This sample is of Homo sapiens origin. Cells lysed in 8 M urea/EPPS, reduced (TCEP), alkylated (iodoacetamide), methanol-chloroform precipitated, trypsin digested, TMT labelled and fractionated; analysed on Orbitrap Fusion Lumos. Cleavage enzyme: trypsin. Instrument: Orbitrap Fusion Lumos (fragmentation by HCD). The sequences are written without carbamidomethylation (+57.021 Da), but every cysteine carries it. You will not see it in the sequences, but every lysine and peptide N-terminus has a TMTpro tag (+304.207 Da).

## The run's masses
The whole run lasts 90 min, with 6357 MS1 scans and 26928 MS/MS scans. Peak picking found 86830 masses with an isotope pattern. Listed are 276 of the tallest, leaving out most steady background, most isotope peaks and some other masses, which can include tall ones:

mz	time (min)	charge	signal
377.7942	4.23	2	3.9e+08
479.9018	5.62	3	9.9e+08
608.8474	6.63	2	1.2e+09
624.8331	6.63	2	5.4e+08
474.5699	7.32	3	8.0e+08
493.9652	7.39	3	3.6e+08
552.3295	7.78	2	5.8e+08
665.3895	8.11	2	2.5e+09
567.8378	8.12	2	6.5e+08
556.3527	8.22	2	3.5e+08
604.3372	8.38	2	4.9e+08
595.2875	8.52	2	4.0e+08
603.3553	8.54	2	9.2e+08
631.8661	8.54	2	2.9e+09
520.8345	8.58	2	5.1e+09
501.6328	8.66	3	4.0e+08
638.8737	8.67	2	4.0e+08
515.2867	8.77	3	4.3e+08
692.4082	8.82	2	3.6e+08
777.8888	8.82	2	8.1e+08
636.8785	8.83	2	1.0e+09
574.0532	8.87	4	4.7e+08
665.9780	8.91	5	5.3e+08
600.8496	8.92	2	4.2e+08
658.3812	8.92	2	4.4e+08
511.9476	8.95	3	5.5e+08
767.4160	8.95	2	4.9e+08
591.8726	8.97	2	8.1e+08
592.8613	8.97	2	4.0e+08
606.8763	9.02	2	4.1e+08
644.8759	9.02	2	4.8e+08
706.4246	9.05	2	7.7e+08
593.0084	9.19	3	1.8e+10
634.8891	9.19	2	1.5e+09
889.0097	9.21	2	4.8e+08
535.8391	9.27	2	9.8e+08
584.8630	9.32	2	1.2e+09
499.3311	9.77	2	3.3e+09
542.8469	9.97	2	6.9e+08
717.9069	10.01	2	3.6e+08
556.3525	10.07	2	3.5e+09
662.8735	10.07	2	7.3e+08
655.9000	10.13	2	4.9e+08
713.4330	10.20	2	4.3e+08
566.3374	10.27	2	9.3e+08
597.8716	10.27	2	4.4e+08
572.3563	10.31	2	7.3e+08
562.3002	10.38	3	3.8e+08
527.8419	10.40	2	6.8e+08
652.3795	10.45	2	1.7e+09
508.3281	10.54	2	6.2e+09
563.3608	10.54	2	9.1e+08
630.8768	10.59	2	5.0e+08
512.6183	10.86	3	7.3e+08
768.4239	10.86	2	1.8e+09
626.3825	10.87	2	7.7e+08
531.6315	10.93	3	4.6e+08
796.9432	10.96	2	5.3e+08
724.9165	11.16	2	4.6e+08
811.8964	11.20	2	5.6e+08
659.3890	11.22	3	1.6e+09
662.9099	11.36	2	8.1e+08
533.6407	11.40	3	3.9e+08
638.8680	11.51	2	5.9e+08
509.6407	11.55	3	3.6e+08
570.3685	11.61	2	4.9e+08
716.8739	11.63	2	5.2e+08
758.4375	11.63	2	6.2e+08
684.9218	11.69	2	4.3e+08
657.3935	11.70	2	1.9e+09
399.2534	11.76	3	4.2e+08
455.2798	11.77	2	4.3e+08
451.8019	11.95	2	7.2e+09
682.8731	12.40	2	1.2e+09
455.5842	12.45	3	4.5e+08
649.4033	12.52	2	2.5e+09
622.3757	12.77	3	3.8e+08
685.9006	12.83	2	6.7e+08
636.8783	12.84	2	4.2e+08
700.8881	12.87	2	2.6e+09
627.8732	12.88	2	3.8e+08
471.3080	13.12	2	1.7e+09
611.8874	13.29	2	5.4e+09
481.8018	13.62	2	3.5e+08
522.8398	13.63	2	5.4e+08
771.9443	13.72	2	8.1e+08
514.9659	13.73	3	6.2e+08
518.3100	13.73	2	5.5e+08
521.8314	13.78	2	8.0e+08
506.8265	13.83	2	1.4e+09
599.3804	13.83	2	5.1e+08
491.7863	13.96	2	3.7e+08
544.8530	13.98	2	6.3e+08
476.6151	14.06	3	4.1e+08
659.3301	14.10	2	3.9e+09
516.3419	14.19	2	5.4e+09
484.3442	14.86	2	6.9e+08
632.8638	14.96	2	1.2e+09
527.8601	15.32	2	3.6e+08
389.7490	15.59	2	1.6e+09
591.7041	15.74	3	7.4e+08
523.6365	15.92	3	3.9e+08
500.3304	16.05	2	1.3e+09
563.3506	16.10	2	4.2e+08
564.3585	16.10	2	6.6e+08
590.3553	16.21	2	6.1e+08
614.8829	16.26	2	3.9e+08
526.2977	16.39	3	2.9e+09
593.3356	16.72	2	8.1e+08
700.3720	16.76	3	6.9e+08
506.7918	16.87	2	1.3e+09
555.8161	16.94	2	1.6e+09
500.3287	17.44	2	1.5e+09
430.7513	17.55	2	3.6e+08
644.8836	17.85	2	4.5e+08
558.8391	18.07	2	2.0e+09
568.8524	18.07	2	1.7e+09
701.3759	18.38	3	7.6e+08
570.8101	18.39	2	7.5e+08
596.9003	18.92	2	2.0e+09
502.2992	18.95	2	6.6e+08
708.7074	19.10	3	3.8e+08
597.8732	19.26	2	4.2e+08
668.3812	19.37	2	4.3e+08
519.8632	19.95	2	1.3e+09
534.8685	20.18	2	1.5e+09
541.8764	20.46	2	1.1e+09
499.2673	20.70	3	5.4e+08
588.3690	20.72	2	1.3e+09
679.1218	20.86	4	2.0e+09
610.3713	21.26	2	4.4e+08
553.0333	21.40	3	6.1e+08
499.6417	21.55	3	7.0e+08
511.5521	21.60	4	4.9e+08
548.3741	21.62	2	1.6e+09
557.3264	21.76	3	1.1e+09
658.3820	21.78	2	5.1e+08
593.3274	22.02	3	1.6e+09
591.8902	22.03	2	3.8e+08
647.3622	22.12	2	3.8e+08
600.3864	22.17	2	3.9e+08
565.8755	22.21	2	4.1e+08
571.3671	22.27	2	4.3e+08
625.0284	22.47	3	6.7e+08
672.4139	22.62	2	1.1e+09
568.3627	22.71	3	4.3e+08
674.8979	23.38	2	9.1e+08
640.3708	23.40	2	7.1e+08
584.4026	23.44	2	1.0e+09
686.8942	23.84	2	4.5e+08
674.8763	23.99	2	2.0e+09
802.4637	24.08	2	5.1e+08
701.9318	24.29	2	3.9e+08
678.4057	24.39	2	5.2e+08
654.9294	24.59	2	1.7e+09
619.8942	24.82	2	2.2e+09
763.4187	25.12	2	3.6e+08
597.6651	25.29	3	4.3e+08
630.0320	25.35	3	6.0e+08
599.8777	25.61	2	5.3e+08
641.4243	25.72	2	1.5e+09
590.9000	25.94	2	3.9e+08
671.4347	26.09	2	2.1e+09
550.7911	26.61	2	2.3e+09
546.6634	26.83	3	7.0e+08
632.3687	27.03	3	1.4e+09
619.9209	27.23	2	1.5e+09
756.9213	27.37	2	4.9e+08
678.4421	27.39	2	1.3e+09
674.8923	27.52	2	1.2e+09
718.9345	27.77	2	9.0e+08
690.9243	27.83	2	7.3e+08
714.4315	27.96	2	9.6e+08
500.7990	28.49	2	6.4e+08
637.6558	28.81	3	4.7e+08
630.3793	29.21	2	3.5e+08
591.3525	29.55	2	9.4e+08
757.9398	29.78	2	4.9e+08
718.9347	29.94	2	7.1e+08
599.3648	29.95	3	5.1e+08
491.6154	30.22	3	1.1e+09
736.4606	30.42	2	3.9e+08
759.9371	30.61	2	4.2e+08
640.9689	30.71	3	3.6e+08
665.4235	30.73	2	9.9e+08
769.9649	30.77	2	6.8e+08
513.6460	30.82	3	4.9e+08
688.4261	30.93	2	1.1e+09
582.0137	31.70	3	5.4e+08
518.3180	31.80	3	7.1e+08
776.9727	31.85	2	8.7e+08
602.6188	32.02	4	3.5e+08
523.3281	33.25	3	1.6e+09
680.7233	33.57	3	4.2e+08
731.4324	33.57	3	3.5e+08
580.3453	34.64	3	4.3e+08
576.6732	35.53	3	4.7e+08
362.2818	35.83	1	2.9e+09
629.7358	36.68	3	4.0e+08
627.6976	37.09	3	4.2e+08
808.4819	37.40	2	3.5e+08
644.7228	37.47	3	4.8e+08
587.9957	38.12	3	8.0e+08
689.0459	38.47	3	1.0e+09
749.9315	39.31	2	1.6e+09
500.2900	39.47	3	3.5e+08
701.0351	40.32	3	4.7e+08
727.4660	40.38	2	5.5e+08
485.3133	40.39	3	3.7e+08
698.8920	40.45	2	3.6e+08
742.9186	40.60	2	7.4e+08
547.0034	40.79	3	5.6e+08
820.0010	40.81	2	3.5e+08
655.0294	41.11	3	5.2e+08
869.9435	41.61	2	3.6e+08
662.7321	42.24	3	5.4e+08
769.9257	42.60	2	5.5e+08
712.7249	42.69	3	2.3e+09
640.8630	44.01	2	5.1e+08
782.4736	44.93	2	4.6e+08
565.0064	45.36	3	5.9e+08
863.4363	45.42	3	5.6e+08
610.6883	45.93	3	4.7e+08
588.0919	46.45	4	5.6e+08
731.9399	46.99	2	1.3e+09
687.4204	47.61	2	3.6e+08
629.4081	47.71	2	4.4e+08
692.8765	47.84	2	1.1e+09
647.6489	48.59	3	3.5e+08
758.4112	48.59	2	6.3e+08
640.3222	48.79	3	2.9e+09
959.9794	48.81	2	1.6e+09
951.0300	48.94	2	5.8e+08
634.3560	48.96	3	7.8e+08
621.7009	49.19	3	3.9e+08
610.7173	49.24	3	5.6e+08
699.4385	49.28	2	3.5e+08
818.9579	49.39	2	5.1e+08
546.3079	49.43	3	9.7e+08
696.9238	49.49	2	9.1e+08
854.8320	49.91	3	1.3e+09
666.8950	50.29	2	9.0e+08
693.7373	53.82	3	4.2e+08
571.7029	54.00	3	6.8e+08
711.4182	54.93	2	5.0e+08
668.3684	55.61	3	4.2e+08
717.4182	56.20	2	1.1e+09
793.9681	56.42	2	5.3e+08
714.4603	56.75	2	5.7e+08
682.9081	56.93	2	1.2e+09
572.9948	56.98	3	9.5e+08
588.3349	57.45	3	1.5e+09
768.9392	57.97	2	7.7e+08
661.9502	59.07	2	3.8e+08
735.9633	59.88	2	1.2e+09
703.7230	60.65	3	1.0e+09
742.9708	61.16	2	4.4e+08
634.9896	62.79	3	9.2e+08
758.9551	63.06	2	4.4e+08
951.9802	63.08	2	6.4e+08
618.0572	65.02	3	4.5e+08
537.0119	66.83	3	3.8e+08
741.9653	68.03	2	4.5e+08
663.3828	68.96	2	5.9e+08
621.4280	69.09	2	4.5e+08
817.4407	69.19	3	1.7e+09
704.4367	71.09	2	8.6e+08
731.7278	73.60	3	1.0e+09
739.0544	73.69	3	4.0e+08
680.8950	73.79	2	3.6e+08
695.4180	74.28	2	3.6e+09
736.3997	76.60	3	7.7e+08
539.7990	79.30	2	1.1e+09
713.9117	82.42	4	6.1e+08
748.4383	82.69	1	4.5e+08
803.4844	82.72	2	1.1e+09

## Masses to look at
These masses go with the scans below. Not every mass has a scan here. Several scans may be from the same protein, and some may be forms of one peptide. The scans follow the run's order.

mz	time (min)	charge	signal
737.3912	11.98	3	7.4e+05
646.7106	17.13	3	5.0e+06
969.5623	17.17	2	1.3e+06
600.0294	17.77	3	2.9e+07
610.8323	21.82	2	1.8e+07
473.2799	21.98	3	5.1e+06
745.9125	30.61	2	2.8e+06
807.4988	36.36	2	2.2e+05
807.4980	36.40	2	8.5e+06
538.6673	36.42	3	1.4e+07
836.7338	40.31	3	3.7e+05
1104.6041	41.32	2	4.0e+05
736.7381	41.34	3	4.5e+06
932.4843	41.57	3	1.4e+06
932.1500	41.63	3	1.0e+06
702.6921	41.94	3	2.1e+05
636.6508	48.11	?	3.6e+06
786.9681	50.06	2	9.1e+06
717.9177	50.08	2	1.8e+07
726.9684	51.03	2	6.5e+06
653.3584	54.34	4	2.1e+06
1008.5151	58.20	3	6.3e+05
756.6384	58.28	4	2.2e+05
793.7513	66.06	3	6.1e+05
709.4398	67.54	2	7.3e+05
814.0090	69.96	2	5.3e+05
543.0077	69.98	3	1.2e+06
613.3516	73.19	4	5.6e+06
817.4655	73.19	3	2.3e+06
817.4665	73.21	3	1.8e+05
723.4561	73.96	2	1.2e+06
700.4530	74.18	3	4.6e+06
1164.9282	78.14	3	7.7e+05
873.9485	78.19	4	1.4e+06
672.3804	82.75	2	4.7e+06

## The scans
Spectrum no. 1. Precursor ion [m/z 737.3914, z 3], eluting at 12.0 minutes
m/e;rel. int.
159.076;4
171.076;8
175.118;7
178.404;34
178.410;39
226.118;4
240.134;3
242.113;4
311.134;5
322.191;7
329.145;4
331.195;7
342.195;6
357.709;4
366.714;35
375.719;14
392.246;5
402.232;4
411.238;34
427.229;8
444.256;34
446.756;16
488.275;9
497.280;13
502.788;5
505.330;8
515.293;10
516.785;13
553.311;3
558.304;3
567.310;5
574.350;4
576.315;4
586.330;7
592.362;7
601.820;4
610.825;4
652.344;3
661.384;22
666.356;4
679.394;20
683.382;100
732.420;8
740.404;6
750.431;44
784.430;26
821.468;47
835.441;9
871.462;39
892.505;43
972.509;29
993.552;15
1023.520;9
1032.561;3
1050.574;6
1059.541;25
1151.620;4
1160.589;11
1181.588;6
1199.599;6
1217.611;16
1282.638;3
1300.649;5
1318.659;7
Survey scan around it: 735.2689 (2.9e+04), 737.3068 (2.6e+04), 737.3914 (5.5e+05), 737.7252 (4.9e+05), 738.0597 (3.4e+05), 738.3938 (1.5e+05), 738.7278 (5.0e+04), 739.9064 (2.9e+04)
Top hit: SLSSAAATGTSTSTPAAPTAR
Probability correct: 99%
From: Ribosomal L1 domain-containing protein 1 (RSL1D1, O76021)
Interpreted peaks: 683.382 y7; 821.468 b6; 750.431 b5; 892.505 b7; 871.462 y9; 444.256 y4; 972.509 y10; 784.430 y8; 1059.541 y11; 661.384 b4-H2O; 679.394 b4; 1217.611 y13; 993.552 b8; 497.280 y5-H2O; 1160.589 y12; 515.293 y5; 427.229 y4-NH3; 732.420 b5-H2O; 505.330 b2; 175.118 y1; 1318.659 y14; 586.330 y6; 592.362 b3; 342.195 y7²⁺; 1050.574 b9; 1199.599 y13-H2O; 392.246 b1; 1300.649 y14-H2O; 666.356 y7-NH3; 1151.620 b10; 574.350 b3-H2O; 159.076 int SA; 1032.561 b9-H2O; 240.134 int PAA

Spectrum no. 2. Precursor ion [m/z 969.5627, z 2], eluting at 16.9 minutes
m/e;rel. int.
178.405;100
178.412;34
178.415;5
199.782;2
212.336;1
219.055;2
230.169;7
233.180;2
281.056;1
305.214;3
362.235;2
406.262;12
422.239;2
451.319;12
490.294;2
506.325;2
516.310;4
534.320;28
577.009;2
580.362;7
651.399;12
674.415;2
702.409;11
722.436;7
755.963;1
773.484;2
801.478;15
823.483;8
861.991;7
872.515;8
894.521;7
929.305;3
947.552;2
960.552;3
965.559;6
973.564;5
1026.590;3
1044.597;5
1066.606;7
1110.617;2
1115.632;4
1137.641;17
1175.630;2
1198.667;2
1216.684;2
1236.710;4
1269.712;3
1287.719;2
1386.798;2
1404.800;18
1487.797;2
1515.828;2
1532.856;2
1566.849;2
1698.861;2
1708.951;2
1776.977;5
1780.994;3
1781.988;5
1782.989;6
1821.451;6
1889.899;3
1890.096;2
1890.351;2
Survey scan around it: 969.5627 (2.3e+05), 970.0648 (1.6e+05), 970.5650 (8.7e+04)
Top hit: TQPAVATAATAAEK
Probability correct: 99%
From: Methyl-CpG-binding protein 2 (MECP2, P51608)
Interpreted peaks: 534.320 b2; 1404.800 y12; 1137.641 y9; 801.478 b5; 406.262 b1; 651.399 y3; 451.319 y1; 702.409 b4; 823.483 y5; 872.515 b6; 894.521 y6; 580.362 y2; 1066.606 y8; 722.436 y4; 965.559 y7; 1044.597 b8; 973.564 b7; 516.310 b2-H2O; 1236.710 y10; 1115.632 b9; 1269.712 b11-H2O; 1026.590 b8-H2O; 960.552 parent-H2O²⁺; 305.214 whole tag; 674.415 a4; 506.325 a2; 773.484 a5; 947.552 y7-H2O; 1532.856 y13; 1216.684 b10; 1487.797 b13; 1198.667 b10-H2O; 1287.719 b11; 1386.798 y12-H2O; 1515.828 y13-NH3

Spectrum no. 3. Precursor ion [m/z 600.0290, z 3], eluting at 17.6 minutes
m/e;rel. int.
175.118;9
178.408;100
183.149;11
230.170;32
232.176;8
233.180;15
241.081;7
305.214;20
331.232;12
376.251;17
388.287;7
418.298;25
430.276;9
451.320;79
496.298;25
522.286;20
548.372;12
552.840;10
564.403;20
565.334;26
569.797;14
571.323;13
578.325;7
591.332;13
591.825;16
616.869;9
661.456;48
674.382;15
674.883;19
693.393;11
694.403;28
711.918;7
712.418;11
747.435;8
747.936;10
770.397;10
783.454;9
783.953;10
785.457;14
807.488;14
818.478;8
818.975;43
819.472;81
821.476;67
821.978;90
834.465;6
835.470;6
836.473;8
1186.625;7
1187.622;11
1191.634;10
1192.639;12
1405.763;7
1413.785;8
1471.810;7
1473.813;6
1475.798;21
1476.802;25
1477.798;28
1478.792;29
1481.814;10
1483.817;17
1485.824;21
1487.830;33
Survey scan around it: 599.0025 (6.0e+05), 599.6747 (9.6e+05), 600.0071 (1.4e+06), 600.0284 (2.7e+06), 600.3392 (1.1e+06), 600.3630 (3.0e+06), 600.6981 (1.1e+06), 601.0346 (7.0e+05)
Top hit: not identified

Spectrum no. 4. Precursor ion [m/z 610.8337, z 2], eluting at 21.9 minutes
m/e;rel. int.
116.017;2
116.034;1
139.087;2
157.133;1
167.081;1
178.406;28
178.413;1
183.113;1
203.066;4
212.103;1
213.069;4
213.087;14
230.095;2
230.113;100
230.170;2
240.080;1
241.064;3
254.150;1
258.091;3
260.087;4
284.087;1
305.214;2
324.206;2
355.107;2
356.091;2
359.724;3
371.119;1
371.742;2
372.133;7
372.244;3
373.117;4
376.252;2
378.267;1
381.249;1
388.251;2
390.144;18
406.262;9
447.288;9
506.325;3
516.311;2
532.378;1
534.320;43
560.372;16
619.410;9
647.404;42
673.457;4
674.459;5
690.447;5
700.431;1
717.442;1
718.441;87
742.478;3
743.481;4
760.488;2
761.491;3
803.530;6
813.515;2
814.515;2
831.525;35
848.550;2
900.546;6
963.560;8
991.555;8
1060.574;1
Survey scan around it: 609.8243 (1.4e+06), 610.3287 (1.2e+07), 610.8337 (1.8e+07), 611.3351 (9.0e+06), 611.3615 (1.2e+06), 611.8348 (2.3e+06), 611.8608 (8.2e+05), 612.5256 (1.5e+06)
Top hit: TQIAICPN
Probability correct: 99%
From: Actin-related protein 2/3 complex subunit 1B (ARPC1B, O15143)
Interpreted peaks: 230.113 y2; 718.441 b4; 534.320 b2; 647.404 b3; 831.525 b5; 390.144 y3; 213.087 y2-NH3; 619.410 a3; 406.262 b1; 991.555 b6; 963.560 a6; 372.133 y3-H2O; 803.530 a5; 690.447 a4; 373.117 y3-NH3; 258.091 int CP; 506.325 a2; 516.311 b2-H2O; 230.095 int CP-CO; 305.214 whole tag; 813.515 b5-H2O; 212.103 y2-H2O; 700.431 b4-H2O; 378.267 a1; 116.034 y1-NH3

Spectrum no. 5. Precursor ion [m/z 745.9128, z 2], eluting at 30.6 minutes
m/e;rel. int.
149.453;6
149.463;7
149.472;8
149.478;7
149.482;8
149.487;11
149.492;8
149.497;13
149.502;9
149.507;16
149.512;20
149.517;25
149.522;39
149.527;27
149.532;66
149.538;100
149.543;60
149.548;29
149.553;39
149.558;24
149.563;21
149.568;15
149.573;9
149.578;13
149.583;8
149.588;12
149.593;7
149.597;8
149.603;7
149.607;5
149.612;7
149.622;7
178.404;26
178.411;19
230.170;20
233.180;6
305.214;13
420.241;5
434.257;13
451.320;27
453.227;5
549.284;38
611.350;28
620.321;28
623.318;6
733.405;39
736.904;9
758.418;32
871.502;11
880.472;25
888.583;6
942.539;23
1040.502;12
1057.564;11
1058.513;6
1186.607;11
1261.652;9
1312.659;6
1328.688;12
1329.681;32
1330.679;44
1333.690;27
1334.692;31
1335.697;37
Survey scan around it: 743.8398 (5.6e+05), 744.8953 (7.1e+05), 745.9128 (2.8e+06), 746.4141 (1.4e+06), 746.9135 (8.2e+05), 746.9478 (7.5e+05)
Top hit: EDALFCK
Probability correct: 99%
From: Fanconi anemia group I protein (FANCI, Q9NVI1)
Interpreted peaks: 733.405 b4; 549.284 b2; 758.418 y3; 611.350 y2; 620.321 b3; 451.320 y1; 880.472 b5; 942.539 y5; 305.214 whole tag; 434.257 b1; 1040.502 b6; 1057.564 y6; 871.502 y4; 736.904 parent-H2O²⁺

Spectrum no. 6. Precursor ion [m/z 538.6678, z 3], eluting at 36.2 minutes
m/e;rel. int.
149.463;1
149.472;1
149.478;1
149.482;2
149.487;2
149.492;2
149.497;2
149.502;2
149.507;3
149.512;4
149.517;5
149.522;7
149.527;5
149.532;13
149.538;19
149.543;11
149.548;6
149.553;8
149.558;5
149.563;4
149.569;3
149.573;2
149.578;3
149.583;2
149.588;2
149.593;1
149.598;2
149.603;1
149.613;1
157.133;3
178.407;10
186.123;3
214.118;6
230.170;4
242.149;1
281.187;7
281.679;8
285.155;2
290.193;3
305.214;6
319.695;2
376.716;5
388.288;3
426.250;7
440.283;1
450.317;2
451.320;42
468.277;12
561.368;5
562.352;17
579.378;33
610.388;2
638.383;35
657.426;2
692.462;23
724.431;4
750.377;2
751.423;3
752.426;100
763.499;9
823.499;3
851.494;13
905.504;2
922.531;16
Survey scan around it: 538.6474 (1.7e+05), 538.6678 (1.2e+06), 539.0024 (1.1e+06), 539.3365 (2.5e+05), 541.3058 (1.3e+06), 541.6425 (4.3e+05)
Top hit: YAVNVALQK
Probability correct: 99%
From: Fanconi anemia group I protein (FANCI, Q9NVI1)
Interpreted peaks: 752.426 b4; 451.320 y1; 638.383 b3; 579.378 y2; 692.462 y3; 562.352 y2-NH3; 922.531 b6; 851.494 b5; 468.277 b1; 763.499 y4; 281.679 y2-NH3²⁺; 305.214 whole tag; 214.118 int VN; 561.368 y2-H2O; 724.431 a4; 823.499 a5; 186.123 int VN-CO; 290.193 y2²⁺; 610.388 a3; 285.155 int AVN; 905.504 b6-NH3; 440.283 a1; 242.149 int LQ

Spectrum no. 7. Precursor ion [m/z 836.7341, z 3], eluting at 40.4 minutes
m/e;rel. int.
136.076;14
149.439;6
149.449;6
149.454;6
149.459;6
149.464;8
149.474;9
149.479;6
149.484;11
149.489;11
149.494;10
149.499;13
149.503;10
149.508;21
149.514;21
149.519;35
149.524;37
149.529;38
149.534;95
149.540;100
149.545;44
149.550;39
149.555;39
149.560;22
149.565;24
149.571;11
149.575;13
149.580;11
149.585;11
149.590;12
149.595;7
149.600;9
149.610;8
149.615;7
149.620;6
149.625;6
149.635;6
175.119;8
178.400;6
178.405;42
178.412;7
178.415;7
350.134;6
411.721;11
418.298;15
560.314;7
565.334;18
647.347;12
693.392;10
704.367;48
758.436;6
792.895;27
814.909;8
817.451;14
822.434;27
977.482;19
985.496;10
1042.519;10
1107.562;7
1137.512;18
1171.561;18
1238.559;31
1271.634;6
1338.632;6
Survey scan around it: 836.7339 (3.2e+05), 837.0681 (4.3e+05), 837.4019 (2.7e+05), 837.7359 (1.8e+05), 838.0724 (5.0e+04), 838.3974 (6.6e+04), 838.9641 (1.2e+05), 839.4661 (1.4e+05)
Top hit: IM(ox)QEYGEVTCCLGSSANLR
Probability correct: 99%
From: Transmembrane protein 94 (TMEM94, Q12767)
Interpreted peaks: 704.367 y7; 1238.559 y11; 822.434 b4; 977.482 y9; 565.334 b2; 1171.561 b7; 1137.512 y10; 418.298 b1; 817.451 y8; 136.076 immonium Y; 647.347 y6; 985.496 b5; 1042.519 b6; 693.392 b3; 175.119 y1; 1107.562 b7-CH4SO; 560.314 y5; 350.134 int EYG; 758.436 b4-CH4SO

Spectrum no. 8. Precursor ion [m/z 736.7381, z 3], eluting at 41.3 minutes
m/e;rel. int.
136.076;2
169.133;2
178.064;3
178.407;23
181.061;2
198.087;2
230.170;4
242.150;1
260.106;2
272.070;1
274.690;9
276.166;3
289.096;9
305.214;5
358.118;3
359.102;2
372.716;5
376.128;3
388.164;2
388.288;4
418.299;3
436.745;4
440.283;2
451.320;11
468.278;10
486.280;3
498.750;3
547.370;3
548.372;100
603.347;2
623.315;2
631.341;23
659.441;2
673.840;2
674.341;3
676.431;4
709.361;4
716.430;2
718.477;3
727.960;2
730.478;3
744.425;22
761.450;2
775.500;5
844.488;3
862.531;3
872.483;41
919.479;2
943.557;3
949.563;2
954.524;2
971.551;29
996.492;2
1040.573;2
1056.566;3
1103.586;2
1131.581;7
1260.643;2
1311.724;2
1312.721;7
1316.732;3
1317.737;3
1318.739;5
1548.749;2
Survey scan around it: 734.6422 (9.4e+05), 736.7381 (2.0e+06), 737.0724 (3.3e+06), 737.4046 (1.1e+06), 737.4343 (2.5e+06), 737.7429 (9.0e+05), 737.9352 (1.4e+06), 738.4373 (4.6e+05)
Top hit: YYLQVCQSSGGIPK
Probability correct: 99%
From: Fanconi anemia group I protein (FANCI, Q9NVI1)
Interpreted peaks: 548.372 y2; 872.483 b4; 971.551 b5; 631.341 b2; 744.425 b3; 451.320 y1; 468.278 b1; 274.690 y2²⁺; 289.096 int CQ; 1131.581 b6; 775.500 y5; 305.214 whole tag; 376.128 int CQS; 844.488 a4; 358.118 int CQS-H2O; 718.477 y4; 943.557 a5; 862.531 y6; 949.563 y7; 260.106 int VC; 440.283 a1; 716.430 a3; 1103.586 a6; 388.164 int QVC; 603.347 a2; 136.076 immonium Y; 954.524 b5-NH3; 242.150 int LQ

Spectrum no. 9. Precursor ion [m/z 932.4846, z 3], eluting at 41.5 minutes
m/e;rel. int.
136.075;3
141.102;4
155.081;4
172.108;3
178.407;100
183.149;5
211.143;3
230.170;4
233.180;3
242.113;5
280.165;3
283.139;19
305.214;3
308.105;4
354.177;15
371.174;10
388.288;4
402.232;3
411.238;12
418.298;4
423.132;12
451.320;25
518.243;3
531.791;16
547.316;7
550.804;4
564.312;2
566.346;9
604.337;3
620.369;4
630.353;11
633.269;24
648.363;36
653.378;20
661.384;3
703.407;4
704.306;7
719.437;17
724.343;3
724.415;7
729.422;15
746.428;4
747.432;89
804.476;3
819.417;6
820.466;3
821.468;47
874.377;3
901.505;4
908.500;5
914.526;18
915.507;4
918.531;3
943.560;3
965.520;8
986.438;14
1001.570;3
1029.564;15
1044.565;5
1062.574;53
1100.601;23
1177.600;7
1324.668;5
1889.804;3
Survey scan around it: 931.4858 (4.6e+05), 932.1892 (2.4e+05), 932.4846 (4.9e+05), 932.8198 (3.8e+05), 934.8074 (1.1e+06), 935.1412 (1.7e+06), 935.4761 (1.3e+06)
Top hit: GGQTVPGQAPLCFDPGSPASDK as its M+1 isotope
Probability correct: 99%
From: Zinc finger protein 512B (ZNF512B, Q96KM6)
Interpreted peaks: 747.432 b5; 1062.574 y8; 821.468 y5; 648.363 b4; 451.320 y1; 633.269 int PLCFD; 1100.601 b9; 653.378 y3; 283.139 int PGQ; 719.437 a5; 531.791 y8²⁺; 729.422 b5-H2O; 354.177 int PGQA; 1029.564 b8; 411.238 y5²⁺; 423.132 int CFD; 630.353 b4-H2O; 371.174 int PLC; 566.346 y2; 965.520 y7; 724.415 y4; 547.316 b3; 1177.600 y9; 183.149 int PL-CO; 908.500 y6; 242.113 int PGS; 1044.565 y8-H2O; 1324.668 y10; 901.505 b7; 308.105 int CF; 155.081 int PG; 620.369 a4; 305.214 whole tag; 1001.570 a8; 211.143 int PL; 402.232 y5-H2O²⁺; 518.243 int PLCF; 564.312 int PGQAPL

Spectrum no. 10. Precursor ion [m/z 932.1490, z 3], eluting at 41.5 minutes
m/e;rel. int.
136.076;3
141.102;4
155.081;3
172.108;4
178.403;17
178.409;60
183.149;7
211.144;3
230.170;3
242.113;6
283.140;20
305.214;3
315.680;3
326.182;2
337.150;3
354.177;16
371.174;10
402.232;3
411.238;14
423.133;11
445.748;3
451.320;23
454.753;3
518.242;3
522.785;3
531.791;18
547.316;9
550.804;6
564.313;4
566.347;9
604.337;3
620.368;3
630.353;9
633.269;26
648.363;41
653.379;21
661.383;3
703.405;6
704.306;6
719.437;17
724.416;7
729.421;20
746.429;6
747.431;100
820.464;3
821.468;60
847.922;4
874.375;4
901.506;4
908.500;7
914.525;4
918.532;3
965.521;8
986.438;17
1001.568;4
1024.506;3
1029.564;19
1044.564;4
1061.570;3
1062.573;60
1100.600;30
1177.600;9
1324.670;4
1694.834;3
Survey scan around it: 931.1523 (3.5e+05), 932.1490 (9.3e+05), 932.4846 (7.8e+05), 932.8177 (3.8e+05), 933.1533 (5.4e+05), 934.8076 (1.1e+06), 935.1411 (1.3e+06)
Top hit: GGQTVPGQAPLCFDPGSPASDK
Probability correct: 99%
From: Zinc finger protein 512B (ZNF512B, Q96KM6)
Interpreted peaks: 747.431 b5; 1062.573 y8; 821.468 y5; 648.363 b4; 1100.600 b9; 633.269 int PLCFD; 451.320 y1; 653.379 y3; 283.140 int PGQ; 729.421 b5-H2O; 1029.564 b8; 531.791 y8²⁺; 719.437 a5; 354.177 int PGQA; 411.238 y5²⁺; 423.133 int CFD; 371.174 int PLC; 1177.600 y9; 547.316 b3; 566.347 y2; 630.353 b4-H2O; 965.521 y7; 908.500 y6; 724.416 y4; 183.149 int PL-CO; 242.113 int PGS; 1044.564 y8-H2O; 1324.670 y10; 564.313 int PGQAPL; 847.922 y13²⁺; 1001.568 a8; 901.506 b7; 620.368 a4; 1024.506 y17²⁺; 518.242 int PLCF; 211.144 int PL; 1694.834 y13; 522.785 y8-H2O²⁺; 305.214 whole tag; 155.081 int PG; 445.748 y6-H2O²⁺; 402.232 y5-H2O²⁺; 454.753 y6²⁺

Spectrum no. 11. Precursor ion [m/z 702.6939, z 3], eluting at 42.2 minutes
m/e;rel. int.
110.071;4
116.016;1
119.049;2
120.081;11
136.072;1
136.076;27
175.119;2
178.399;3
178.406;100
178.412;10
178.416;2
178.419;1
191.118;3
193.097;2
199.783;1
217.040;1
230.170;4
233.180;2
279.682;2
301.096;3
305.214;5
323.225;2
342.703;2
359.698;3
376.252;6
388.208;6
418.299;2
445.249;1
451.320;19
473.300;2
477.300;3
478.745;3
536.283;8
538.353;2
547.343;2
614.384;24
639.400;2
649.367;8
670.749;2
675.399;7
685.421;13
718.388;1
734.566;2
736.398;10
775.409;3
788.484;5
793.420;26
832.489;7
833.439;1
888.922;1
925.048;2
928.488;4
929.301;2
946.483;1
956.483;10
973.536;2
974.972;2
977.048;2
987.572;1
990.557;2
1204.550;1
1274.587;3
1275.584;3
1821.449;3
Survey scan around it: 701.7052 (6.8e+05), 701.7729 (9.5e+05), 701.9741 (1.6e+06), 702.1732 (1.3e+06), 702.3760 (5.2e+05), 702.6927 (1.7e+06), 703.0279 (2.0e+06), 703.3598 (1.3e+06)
Top hit: ACLSGYCSAFAYK
Probability correct: 99%
From: Transmembrane protein 94 (TMEM94, Q12767)
Interpreted peaks: 136.076 immonium Y; 793.420 b5; 614.384 y2; 451.320 y1; 685.421 y3; 120.081 immonium F; 956.483 b6; 736.398 b4; 536.283 b2; 649.367 b3; 832.489 y4; 376.252 b1; 305.214 whole tag; 928.488 a6; 775.409 b5-H2O; 1275.584 b9 iso1; 1274.587 b9; 973.536 y6-NH3; 990.557 y6; 718.388 b4-H2O

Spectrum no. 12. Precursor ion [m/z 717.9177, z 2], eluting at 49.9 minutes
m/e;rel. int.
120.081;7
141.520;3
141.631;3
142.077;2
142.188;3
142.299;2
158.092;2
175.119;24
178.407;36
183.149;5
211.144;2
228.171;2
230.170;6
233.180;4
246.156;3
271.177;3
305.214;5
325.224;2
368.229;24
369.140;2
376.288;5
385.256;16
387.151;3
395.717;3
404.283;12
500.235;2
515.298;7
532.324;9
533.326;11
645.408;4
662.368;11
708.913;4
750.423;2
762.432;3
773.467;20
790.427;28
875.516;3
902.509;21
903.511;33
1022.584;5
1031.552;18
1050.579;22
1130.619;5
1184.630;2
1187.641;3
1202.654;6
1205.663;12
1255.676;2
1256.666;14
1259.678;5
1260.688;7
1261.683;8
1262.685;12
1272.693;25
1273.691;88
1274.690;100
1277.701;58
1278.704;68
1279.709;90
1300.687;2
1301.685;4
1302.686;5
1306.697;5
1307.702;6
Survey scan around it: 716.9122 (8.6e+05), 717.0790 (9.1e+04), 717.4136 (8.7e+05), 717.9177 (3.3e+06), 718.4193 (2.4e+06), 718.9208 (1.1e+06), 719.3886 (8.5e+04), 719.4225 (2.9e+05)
Top hit: VEEQLFPLR
Probability correct: 99%
From: RNA polymerase II subunit A C-terminal domain phosphatase (CTDP1, Q9Y5B0)
Interpreted peaks: 903.511 b5; 790.427 b4; 368.229 y3-NH3; 175.119 y1; 1050.579 b6; 902.509 y7; 773.467 y6; 1031.552 y8; 385.256 y3; 404.283 b1; 662.368 b3; 533.326 b2; 532.324 y4; 120.081 immonium F; 515.298 y4-NH3; 376.288 a1; 1022.584 a6; 305.214 whole tag; 708.913 parent-H2O²⁺; 645.408 y5; 875.516 a5; 387.151 int EEQ; 762.432 a4; 271.177 y2-NH3; 369.140 int EEQ-H2O; 500.235 int EEQL; 158.092 y1-NH3

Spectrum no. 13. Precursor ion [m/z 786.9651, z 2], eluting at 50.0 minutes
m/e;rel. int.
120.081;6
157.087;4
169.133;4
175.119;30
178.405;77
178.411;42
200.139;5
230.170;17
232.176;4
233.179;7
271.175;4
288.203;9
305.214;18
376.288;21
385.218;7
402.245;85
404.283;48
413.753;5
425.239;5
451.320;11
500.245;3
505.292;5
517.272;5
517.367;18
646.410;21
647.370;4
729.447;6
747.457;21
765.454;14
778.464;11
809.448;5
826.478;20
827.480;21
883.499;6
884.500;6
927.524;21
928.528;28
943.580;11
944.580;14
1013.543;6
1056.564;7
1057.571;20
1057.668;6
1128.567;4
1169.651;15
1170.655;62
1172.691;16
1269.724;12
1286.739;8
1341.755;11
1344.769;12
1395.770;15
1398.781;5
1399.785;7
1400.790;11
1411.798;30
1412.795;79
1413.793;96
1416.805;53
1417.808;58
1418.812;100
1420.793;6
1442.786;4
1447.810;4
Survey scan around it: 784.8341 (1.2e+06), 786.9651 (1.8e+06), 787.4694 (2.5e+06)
Top hit: VLETPVIDNIR
Probability correct: 99%
From: Transmembrane protein 94 (TMEM94, Q12767)
Interpreted peaks: 402.245 y3; 404.283 b1; 175.119 y1; 827.480 y7 iso1; 747.457 b4; 376.288 a1; 646.410 b3; 927.524 y8; 826.478 y7; 305.214 whole tag; 517.367 b2; 1169.651 y10; 943.580 b6; 288.203 y2; 1056.564 y9; 385.218 y3-NH3; 729.447 b4-H2O; 517.272 y4; 425.239 int PVID; 809.448 y7-NH3; 271.175 y2-NH3; 500.245 y4-NH3

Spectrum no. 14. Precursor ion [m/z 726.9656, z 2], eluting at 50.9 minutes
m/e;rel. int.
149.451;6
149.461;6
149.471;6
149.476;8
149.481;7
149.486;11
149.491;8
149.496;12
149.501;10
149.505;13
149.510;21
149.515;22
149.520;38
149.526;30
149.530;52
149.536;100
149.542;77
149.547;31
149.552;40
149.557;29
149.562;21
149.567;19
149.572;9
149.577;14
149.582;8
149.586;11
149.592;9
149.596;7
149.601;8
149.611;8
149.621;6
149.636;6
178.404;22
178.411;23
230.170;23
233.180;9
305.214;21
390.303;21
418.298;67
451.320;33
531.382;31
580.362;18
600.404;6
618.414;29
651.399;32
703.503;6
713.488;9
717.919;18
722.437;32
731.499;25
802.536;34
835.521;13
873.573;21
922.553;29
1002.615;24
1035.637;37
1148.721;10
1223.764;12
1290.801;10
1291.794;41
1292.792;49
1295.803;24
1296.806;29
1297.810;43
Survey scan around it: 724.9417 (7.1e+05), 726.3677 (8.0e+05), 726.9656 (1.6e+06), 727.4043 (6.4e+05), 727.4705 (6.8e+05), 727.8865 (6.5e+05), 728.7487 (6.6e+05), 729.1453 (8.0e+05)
Top hit: ILSLAAEK
Probability correct: 99%
From: Fanconi anemia group I protein (FANCI, Q9NVI1)
Interpreted peaks: 418.298 b1; 1035.637 y7; 802.536 b5; 451.320 y1; 722.437 y4; 651.399 y3; 531.382 b2; 618.414 b3; 922.553 y6; 731.499 b4; 1002.615 b7; 390.303 a1; 873.573 b6; 305.214 whole tag; 580.362 y2; 835.521 y5; 713.488 b4-H2O; 703.503 a4; 600.404 b3-H2O

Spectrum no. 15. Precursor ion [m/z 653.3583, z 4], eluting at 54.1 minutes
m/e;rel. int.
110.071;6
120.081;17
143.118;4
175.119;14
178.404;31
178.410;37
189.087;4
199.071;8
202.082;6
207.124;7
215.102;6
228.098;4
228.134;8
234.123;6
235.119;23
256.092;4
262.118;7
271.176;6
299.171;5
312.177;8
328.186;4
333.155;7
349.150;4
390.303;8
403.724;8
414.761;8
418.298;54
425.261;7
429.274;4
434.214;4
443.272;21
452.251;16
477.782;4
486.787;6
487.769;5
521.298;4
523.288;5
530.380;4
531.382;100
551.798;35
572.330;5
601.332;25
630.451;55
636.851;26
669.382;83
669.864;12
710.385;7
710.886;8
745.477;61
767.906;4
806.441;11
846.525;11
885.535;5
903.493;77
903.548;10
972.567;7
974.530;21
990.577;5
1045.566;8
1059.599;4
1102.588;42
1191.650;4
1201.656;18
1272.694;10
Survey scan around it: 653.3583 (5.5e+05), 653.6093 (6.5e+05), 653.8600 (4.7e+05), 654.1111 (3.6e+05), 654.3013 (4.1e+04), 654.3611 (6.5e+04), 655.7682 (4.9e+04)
Top hit: unassigned

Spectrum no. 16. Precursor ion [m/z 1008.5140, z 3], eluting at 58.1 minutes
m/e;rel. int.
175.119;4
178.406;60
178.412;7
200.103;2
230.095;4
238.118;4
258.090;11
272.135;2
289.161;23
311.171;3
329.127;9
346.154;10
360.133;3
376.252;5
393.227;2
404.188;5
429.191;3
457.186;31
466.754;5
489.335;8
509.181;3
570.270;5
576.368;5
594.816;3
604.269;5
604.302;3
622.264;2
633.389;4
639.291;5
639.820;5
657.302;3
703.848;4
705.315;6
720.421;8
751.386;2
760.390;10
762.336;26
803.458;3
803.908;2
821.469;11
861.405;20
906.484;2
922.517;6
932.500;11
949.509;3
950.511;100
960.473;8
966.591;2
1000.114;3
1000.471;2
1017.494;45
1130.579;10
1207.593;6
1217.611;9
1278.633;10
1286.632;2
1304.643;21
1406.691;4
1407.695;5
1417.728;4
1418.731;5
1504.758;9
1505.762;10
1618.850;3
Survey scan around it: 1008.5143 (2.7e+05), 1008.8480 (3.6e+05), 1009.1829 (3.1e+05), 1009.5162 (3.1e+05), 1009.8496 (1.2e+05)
Top hit: ALSGSTEPCAQLSISSIGVVGTAEDNR
Probability correct: 99%
From: D-dopachrome decarboxylase (DDT, P30046) (or a close relative)
Interpreted peaks: 950.511 b7; 1017.494 y10; 457.186 int PCAQ; 762.336 y7; 289.161 y2; 1304.643 y13; 861.405 y8; 258.090 int PC; 932.500 b7-H2O; 821.469 b6; 1278.633 b10; 1505.762 y15 iso1; 1130.579 y11; 1504.758 y15; 1217.611 y12; 329.127 int PCA; 489.335 b2; 720.421 b5; 960.473 y9; 1207.593 b9; 922.517 a7; 705.315 y6; 604.269 y5; 376.252 b1; 404.188 y3; 1407.695 b11 iso1; 576.368 b3; 570.270 int PCAQL; 1418.731 y14 iso1; 1417.728 y14; 230.095 int PC-CO; 633.389 b4; 1406.691 b11; 175.119 y1; 803.458 b6-H2O; 657.302 int PCAQLS; 360.133 int CAQ; 1286.632 y13-H2O; 1000.471 y10-NH3; 272.135 y2-NH3; 200.103 int AQ

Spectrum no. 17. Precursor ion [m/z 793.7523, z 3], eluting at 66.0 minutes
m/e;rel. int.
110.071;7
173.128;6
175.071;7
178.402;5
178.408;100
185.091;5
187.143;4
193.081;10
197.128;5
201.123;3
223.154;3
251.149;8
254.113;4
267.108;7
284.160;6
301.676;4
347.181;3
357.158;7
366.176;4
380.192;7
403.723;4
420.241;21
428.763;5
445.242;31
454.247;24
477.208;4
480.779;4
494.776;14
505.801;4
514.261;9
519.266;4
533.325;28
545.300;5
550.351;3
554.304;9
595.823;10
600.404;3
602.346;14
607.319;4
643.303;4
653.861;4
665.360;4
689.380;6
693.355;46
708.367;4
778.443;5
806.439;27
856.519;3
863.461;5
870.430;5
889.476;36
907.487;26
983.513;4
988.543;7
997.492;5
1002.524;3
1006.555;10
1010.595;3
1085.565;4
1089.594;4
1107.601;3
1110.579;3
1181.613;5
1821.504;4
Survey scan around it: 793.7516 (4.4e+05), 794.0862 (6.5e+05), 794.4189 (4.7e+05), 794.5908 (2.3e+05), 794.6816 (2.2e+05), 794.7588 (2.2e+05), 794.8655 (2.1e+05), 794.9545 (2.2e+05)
Top hit: DICLTVTTSTIQVEHLASS
Probability correct: 99%
From: Zinc finger protein 384 (ZNF384, Q8TF68)
Interpreted peaks: 693.355 b3; 889.476 b5-H2O; 533.325 b2; 806.439 b4; 907.487 b5; 420.241 b1; 1006.555 b6; 193.081 y2; 514.261 y5; 251.149 int HL; 267.108 int EH; 988.543 b6-H2O; 110.071 immonium H; 380.192 int EHL; 175.071 y2-H2O; 173.128 int TV-CO; 778.443 a4; 870.430 y8; 643.303 y6; 366.176 int VEH; 983.513 y9; 1089.594 b7-H2O; 1085.565 b17-NH3²⁺; 665.360 a3; 201.123 int TV; 1107.601 b7; 223.154 int HL-CO

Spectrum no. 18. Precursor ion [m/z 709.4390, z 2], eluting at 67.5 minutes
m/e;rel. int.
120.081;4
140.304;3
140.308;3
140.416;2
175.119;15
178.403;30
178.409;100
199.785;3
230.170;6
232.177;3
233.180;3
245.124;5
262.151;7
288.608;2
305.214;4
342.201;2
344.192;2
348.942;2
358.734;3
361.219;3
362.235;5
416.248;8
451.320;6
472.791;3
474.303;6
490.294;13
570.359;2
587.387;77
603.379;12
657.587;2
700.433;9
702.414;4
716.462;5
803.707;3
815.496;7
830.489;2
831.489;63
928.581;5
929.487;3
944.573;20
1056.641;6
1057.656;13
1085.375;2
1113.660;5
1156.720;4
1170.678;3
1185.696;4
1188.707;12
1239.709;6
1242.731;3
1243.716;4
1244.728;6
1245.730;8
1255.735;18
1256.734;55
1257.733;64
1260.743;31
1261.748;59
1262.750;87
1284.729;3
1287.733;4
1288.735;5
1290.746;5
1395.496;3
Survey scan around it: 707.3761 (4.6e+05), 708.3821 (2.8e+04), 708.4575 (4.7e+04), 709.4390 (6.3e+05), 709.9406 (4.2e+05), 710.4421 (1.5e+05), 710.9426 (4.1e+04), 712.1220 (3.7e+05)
Top hit: GQILDILVSR
Probability correct: 99%
From: U1 small nuclear ribonucleoprotein A (SNRPA, P09012)
Interpreted peaks: 587.387 y5; 831.489 b5; 944.573 b6; 175.119 y1; 490.294 b2; 1057.656 b7; 603.379 b3; 700.433 parent-H2O²⁺; 262.151 y2; 815.496 y7; 474.303 y4; 1056.641 y9; 928.581 y8; 716.462 b4; 245.124 y2-NH3; 362.235 b1; 1156.720 b8; 702.414 y6; 305.214 whole tag; 361.219 y3; 344.192 y3-NH3; 570.359 y5-NH3; 342.201 int ILD

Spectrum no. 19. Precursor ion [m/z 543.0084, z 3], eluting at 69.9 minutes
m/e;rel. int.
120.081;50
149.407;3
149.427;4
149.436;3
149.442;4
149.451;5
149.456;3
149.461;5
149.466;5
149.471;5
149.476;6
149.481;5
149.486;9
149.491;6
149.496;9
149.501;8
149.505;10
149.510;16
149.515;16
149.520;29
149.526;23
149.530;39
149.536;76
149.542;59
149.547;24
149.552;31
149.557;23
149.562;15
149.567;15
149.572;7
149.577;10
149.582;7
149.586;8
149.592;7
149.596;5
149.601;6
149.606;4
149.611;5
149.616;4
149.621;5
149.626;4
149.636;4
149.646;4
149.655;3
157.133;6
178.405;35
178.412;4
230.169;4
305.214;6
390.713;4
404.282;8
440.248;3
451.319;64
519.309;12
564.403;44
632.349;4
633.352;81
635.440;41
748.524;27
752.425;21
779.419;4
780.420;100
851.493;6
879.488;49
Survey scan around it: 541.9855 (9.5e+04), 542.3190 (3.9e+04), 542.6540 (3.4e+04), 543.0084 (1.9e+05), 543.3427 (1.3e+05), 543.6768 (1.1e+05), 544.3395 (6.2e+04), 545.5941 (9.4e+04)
Top hit: VDNFVIALK
Probability correct: 99%
From: Guanine nucleotide exchange factor subunit RIC1 (RIC1, Q4ADV7)
Interpreted peaks: 780.420 b4; 633.352 b3; 451.319 y1; 120.081 immonium F; 879.488 b5; 564.403 y2; 635.440 y3; 748.524 y4; 752.425 a4; 519.309 b2; 404.282 b1; 851.493 a5; 305.214 whole tag

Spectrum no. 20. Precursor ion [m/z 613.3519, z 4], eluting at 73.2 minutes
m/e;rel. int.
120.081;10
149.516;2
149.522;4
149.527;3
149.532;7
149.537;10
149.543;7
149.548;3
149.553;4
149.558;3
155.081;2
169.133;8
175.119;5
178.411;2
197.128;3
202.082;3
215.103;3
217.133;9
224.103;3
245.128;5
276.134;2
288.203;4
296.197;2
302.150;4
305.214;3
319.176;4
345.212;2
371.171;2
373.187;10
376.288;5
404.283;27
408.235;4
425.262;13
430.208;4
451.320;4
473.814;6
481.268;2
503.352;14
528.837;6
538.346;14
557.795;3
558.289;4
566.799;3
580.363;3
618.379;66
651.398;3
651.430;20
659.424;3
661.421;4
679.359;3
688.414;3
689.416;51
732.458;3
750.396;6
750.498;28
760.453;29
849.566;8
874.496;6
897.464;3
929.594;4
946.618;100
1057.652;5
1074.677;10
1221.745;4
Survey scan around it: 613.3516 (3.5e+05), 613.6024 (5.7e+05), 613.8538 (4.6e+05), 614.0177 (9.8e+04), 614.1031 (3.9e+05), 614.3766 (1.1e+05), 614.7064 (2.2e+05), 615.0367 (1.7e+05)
Top hit: VVDAANSNGPFQPVVLLHIR
Probability correct: 99%
From: Serine/threonine-protein phosphatase 2A 56 kDa regulatory subunit gamma isoform (PPP2R5C, Q13362)
Interpreted peaks: 946.618 y8; 618.379 b3; 689.416 b4; 760.453 b5; 750.498 y6; 404.283 b1; 651.430 y5; 538.346 y4; 503.352 b2; 425.262 y3; 120.081 immonium F; 373.187 int PFQ; 1074.677 y9; 217.133 int PF-CO; 849.566 y7; 169.133 int PV-CO; 874.496 b6; 473.814 y8²⁺; 175.119 y1; 376.288 a1; 1057.652 y9-NH3; 245.128 int PF; 1221.745 y10; 288.203 y2; 929.594 y8-NH3; 430.208 int GPFQ; 302.150 int GPF; 408.235 y3-NH3; 661.421 a4; 202.082 int NS; 688.414 y12²⁺; 215.103 int VD; 659.424 int PVVLLH; 197.128 int PV; 305.214 whole tag; 732.458 a5; 296.197 int PVV; 276.134 int FQ; 155.081 int GP

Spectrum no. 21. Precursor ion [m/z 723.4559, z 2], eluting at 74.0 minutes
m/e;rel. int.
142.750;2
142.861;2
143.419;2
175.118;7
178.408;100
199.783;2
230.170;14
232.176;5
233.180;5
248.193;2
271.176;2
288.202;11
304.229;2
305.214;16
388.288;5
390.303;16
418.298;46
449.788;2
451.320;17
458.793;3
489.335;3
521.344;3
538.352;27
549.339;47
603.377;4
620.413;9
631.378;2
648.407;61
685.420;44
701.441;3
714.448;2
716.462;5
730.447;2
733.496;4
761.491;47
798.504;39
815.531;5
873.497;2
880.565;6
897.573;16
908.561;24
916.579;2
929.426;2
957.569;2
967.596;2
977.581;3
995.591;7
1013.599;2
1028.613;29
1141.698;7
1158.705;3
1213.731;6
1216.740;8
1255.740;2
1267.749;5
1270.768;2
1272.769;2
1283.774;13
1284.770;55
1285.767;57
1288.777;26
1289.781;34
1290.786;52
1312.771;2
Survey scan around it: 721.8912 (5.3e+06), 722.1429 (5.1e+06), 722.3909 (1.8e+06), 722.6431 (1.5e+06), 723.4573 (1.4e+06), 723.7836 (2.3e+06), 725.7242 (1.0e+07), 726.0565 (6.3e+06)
Top hit: LMVIFSK
Probability correct: 99%
From: 45 kDa calcium-binding protein (SDF4, Q9BRK5)
Interpreted peaks: 648.407 b3; 549.339 b2; 761.491 b4; 418.298 b1; 685.420 y3; 798.504 y4; 1028.613 y6; 538.352 y2; 908.561 b5; 451.320 y1; 305.214 whole tag; 390.303 a1; 897.573 y5; 620.413 a3; 995.591 b6; 880.565 a5; 733.496 a4; 521.344 a2; 977.581 b6-H2O; 967.596 a6; 714.448 parent-H2O²⁺

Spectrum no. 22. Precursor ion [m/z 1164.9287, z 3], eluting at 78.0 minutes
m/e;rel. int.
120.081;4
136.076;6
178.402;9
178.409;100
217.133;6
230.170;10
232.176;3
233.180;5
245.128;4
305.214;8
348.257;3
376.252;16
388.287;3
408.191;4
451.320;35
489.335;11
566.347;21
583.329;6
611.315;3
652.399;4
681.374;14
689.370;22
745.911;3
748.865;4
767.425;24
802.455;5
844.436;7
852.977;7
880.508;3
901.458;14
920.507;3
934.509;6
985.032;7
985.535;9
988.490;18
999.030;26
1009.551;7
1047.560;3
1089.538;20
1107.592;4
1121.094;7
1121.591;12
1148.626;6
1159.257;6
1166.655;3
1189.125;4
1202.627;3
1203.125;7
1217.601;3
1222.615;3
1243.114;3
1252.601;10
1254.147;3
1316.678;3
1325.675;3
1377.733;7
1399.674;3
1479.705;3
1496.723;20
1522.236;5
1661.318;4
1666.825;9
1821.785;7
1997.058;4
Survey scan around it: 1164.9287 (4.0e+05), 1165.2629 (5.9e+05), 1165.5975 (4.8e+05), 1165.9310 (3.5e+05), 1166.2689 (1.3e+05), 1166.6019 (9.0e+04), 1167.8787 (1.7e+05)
Top hit: AIYDIERPDLITYEPFYTSGYDDK
Probability correct: 99%
From: Actin-binding LIM protein 1 (ABLIM1, O14639)
Interpreted peaks: 451.320 y1; 999.030 b14²⁺; 767.425 b4; 689.370 b9²⁺; 566.347 y2; 1089.538 y7; 1496.723 y10; 988.490 y6; 376.252 b1; 681.374 y3; 901.458 y5; 1121.591 b16²⁺ iso1; 489.335 b2; 1252.601 y8; 305.214 whole tag; 1121.094 b16²⁺; 852.977 b12²⁺; 1377.733 b9; 844.436 y4; 1203.125 b17²⁺ iso1; 1009.551 b6; 1159.257 parent-NH3³⁺; 217.133 int PF-CO; 934.509 b13²⁺; 583.329 b7²⁺; 1148.626 b7-NH3; 136.076 immonium Y; 802.455 b11²⁺; 748.865 y10²⁺; 245.128 int PF; 1997.058 b14; 652.399 b3; 408.191 int PFY; 120.081 immonium F; 348.257 a1; 1202.627 b17²⁺; 880.508 b5; 1047.560 b15²⁺; 1479.705 y10-NH3; 745.911 b10²⁺; 1399.674 y9

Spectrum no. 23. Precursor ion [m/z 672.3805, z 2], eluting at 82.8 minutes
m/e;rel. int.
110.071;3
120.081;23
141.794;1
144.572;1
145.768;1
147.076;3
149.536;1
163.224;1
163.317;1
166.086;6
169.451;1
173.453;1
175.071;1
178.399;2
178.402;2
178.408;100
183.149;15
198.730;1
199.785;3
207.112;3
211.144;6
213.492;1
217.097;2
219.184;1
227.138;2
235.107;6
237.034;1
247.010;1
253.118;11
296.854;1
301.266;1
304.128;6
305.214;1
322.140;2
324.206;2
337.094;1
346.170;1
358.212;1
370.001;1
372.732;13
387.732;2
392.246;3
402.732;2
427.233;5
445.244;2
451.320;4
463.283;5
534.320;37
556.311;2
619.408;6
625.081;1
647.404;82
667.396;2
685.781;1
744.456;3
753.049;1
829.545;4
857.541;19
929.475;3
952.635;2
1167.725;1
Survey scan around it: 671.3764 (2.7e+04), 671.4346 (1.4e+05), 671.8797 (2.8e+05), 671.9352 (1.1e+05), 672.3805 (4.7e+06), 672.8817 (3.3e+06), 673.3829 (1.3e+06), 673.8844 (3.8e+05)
Top hit: SAALPIFSSF
Probability correct: 99%
From: Ribosomal L1 domain-containing protein 1 (RSL1D1, O76021)
Interpreted peaks: 647.404 b4; 534.320 b3; 120.081 immonium F; 857.541 b6; 183.149 int LP-CO; 253.118 y2; 166.086 y1; 619.408 a4; 211.144 int LP; 235.107 y2-H2O; 463.283 b2; 829.545 a6; 392.246 b1; 744.456 b5; 147.076 int SS-CO; 445.244 int PIFS; 322.140 y3-H2O; 358.212 int PIF; 305.214 whole tag; 175.071 int SS

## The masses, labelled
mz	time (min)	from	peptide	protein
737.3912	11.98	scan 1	SLSSAAATGTSTSTPAAPTAR	RSL1D1
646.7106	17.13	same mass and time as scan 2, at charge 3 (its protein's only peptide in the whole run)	TQPAVATAATAAEK	MECP2 (rests on one peptide)
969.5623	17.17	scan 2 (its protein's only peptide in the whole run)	TQPAVATAATAAEK	MECP2 (rests on one peptide)
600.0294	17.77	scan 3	not assigned	-
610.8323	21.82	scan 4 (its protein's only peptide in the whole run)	TQIAICPN	ARPC1B (rests on one peptide)
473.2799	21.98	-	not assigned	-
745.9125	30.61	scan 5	EDALFCK	FANCI
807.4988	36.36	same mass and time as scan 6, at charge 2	YAVNVALQK	FANCI
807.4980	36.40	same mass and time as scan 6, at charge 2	YAVNVALQK	FANCI
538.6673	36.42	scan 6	YAVNVALQK	FANCI
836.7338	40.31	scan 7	IM(ox)QEYGEVTCCLGSSANLR	TMEM94
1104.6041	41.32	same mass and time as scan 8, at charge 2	YYLQVCQSSGGIPK	FANCI
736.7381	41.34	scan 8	YYLQVCQSSGGIPK	FANCI
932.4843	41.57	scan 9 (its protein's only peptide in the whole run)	GGQTVPGQAPLCFDPGSPASDK as its M+1 isotope	ZNF512B (rests on one peptide)
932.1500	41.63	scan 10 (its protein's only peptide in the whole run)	GGQTVPGQAPLCFDPGSPASDK	ZNF512B (rests on one peptide)
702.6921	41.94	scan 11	ACLSGYCSAFAYK	TMEM94
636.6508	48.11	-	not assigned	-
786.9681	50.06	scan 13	VLETPVIDNIR	TMEM94
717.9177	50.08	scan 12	VEEQLFPLR	CTDP1
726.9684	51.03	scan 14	ILSLAAEK	FANCI
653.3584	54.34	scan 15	not assigned	-
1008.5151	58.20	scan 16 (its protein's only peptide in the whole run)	ALSGSTEPCAQLSISSIGVVGTAEDNR	DDT (or a close relative) (rests on one peptide)
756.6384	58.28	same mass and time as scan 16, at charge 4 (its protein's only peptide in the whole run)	ALSGSTEPCAQLSISSIGVVGTAEDNR	DDT (or a close relative) (rests on one peptide)
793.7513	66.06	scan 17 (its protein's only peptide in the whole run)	DICLTVTTSTIQVEHLASS	ZNF384 (rests on one peptide)
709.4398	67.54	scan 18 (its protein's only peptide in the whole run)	GQILDILVSR	SNRPA (rests on one peptide)
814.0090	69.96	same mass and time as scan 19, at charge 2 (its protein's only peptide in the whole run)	VDNFVIALK	RIC1 (rests on one peptide)
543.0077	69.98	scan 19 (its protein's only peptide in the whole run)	VDNFVIALK	RIC1 (rests on one peptide)
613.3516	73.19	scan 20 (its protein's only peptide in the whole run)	VVDAANSNGPFQPVVLLHIR	PPP2R5C (rests on one peptide)
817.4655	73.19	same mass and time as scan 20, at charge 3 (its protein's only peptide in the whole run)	VVDAANSNGPFQPVVLLHIR	PPP2R5C (rests on one peptide)
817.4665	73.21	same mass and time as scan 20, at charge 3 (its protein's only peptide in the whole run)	VVDAANSNGPFQPVVLLHIR	PPP2R5C (rests on one peptide)
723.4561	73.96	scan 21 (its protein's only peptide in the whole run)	LMVIFSK	SDF4 (rests on one peptide)
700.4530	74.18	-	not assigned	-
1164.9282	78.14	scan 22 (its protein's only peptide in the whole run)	AIYDIERPDLITYEPFYTSGYDDK	ABLIM1 (rests on one peptide)
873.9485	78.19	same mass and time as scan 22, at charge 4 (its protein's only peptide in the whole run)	AIYDIERPDLITYEPFYTSGYDDK	ABLIM1 (rests on one peptide)
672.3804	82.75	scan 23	SAALPIFSSF	RSL1D1

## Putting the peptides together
- Scans 1 and 23: 2 peptides of Ribosomal L1 domain-containing protein 1 (RSL1D1, O76021). These scans cover residues 8-28 and 258-267 of its 490 residues.
- Scans 5, 6, 8 and 14: 4 peptides of Fanconi anemia group I protein (FANCI, Q9NVI1). These scans cover residues 5-12, 841-849, 1020-1026 and 1179-1192 of its 1328 residues.
- Scans 7, 11 and 13: 3 peptides of Transmembrane protein 94 (TMEM94, Q12767). These scans cover residues 245-255, 740-752 and 989-1007 of its 1356 residues.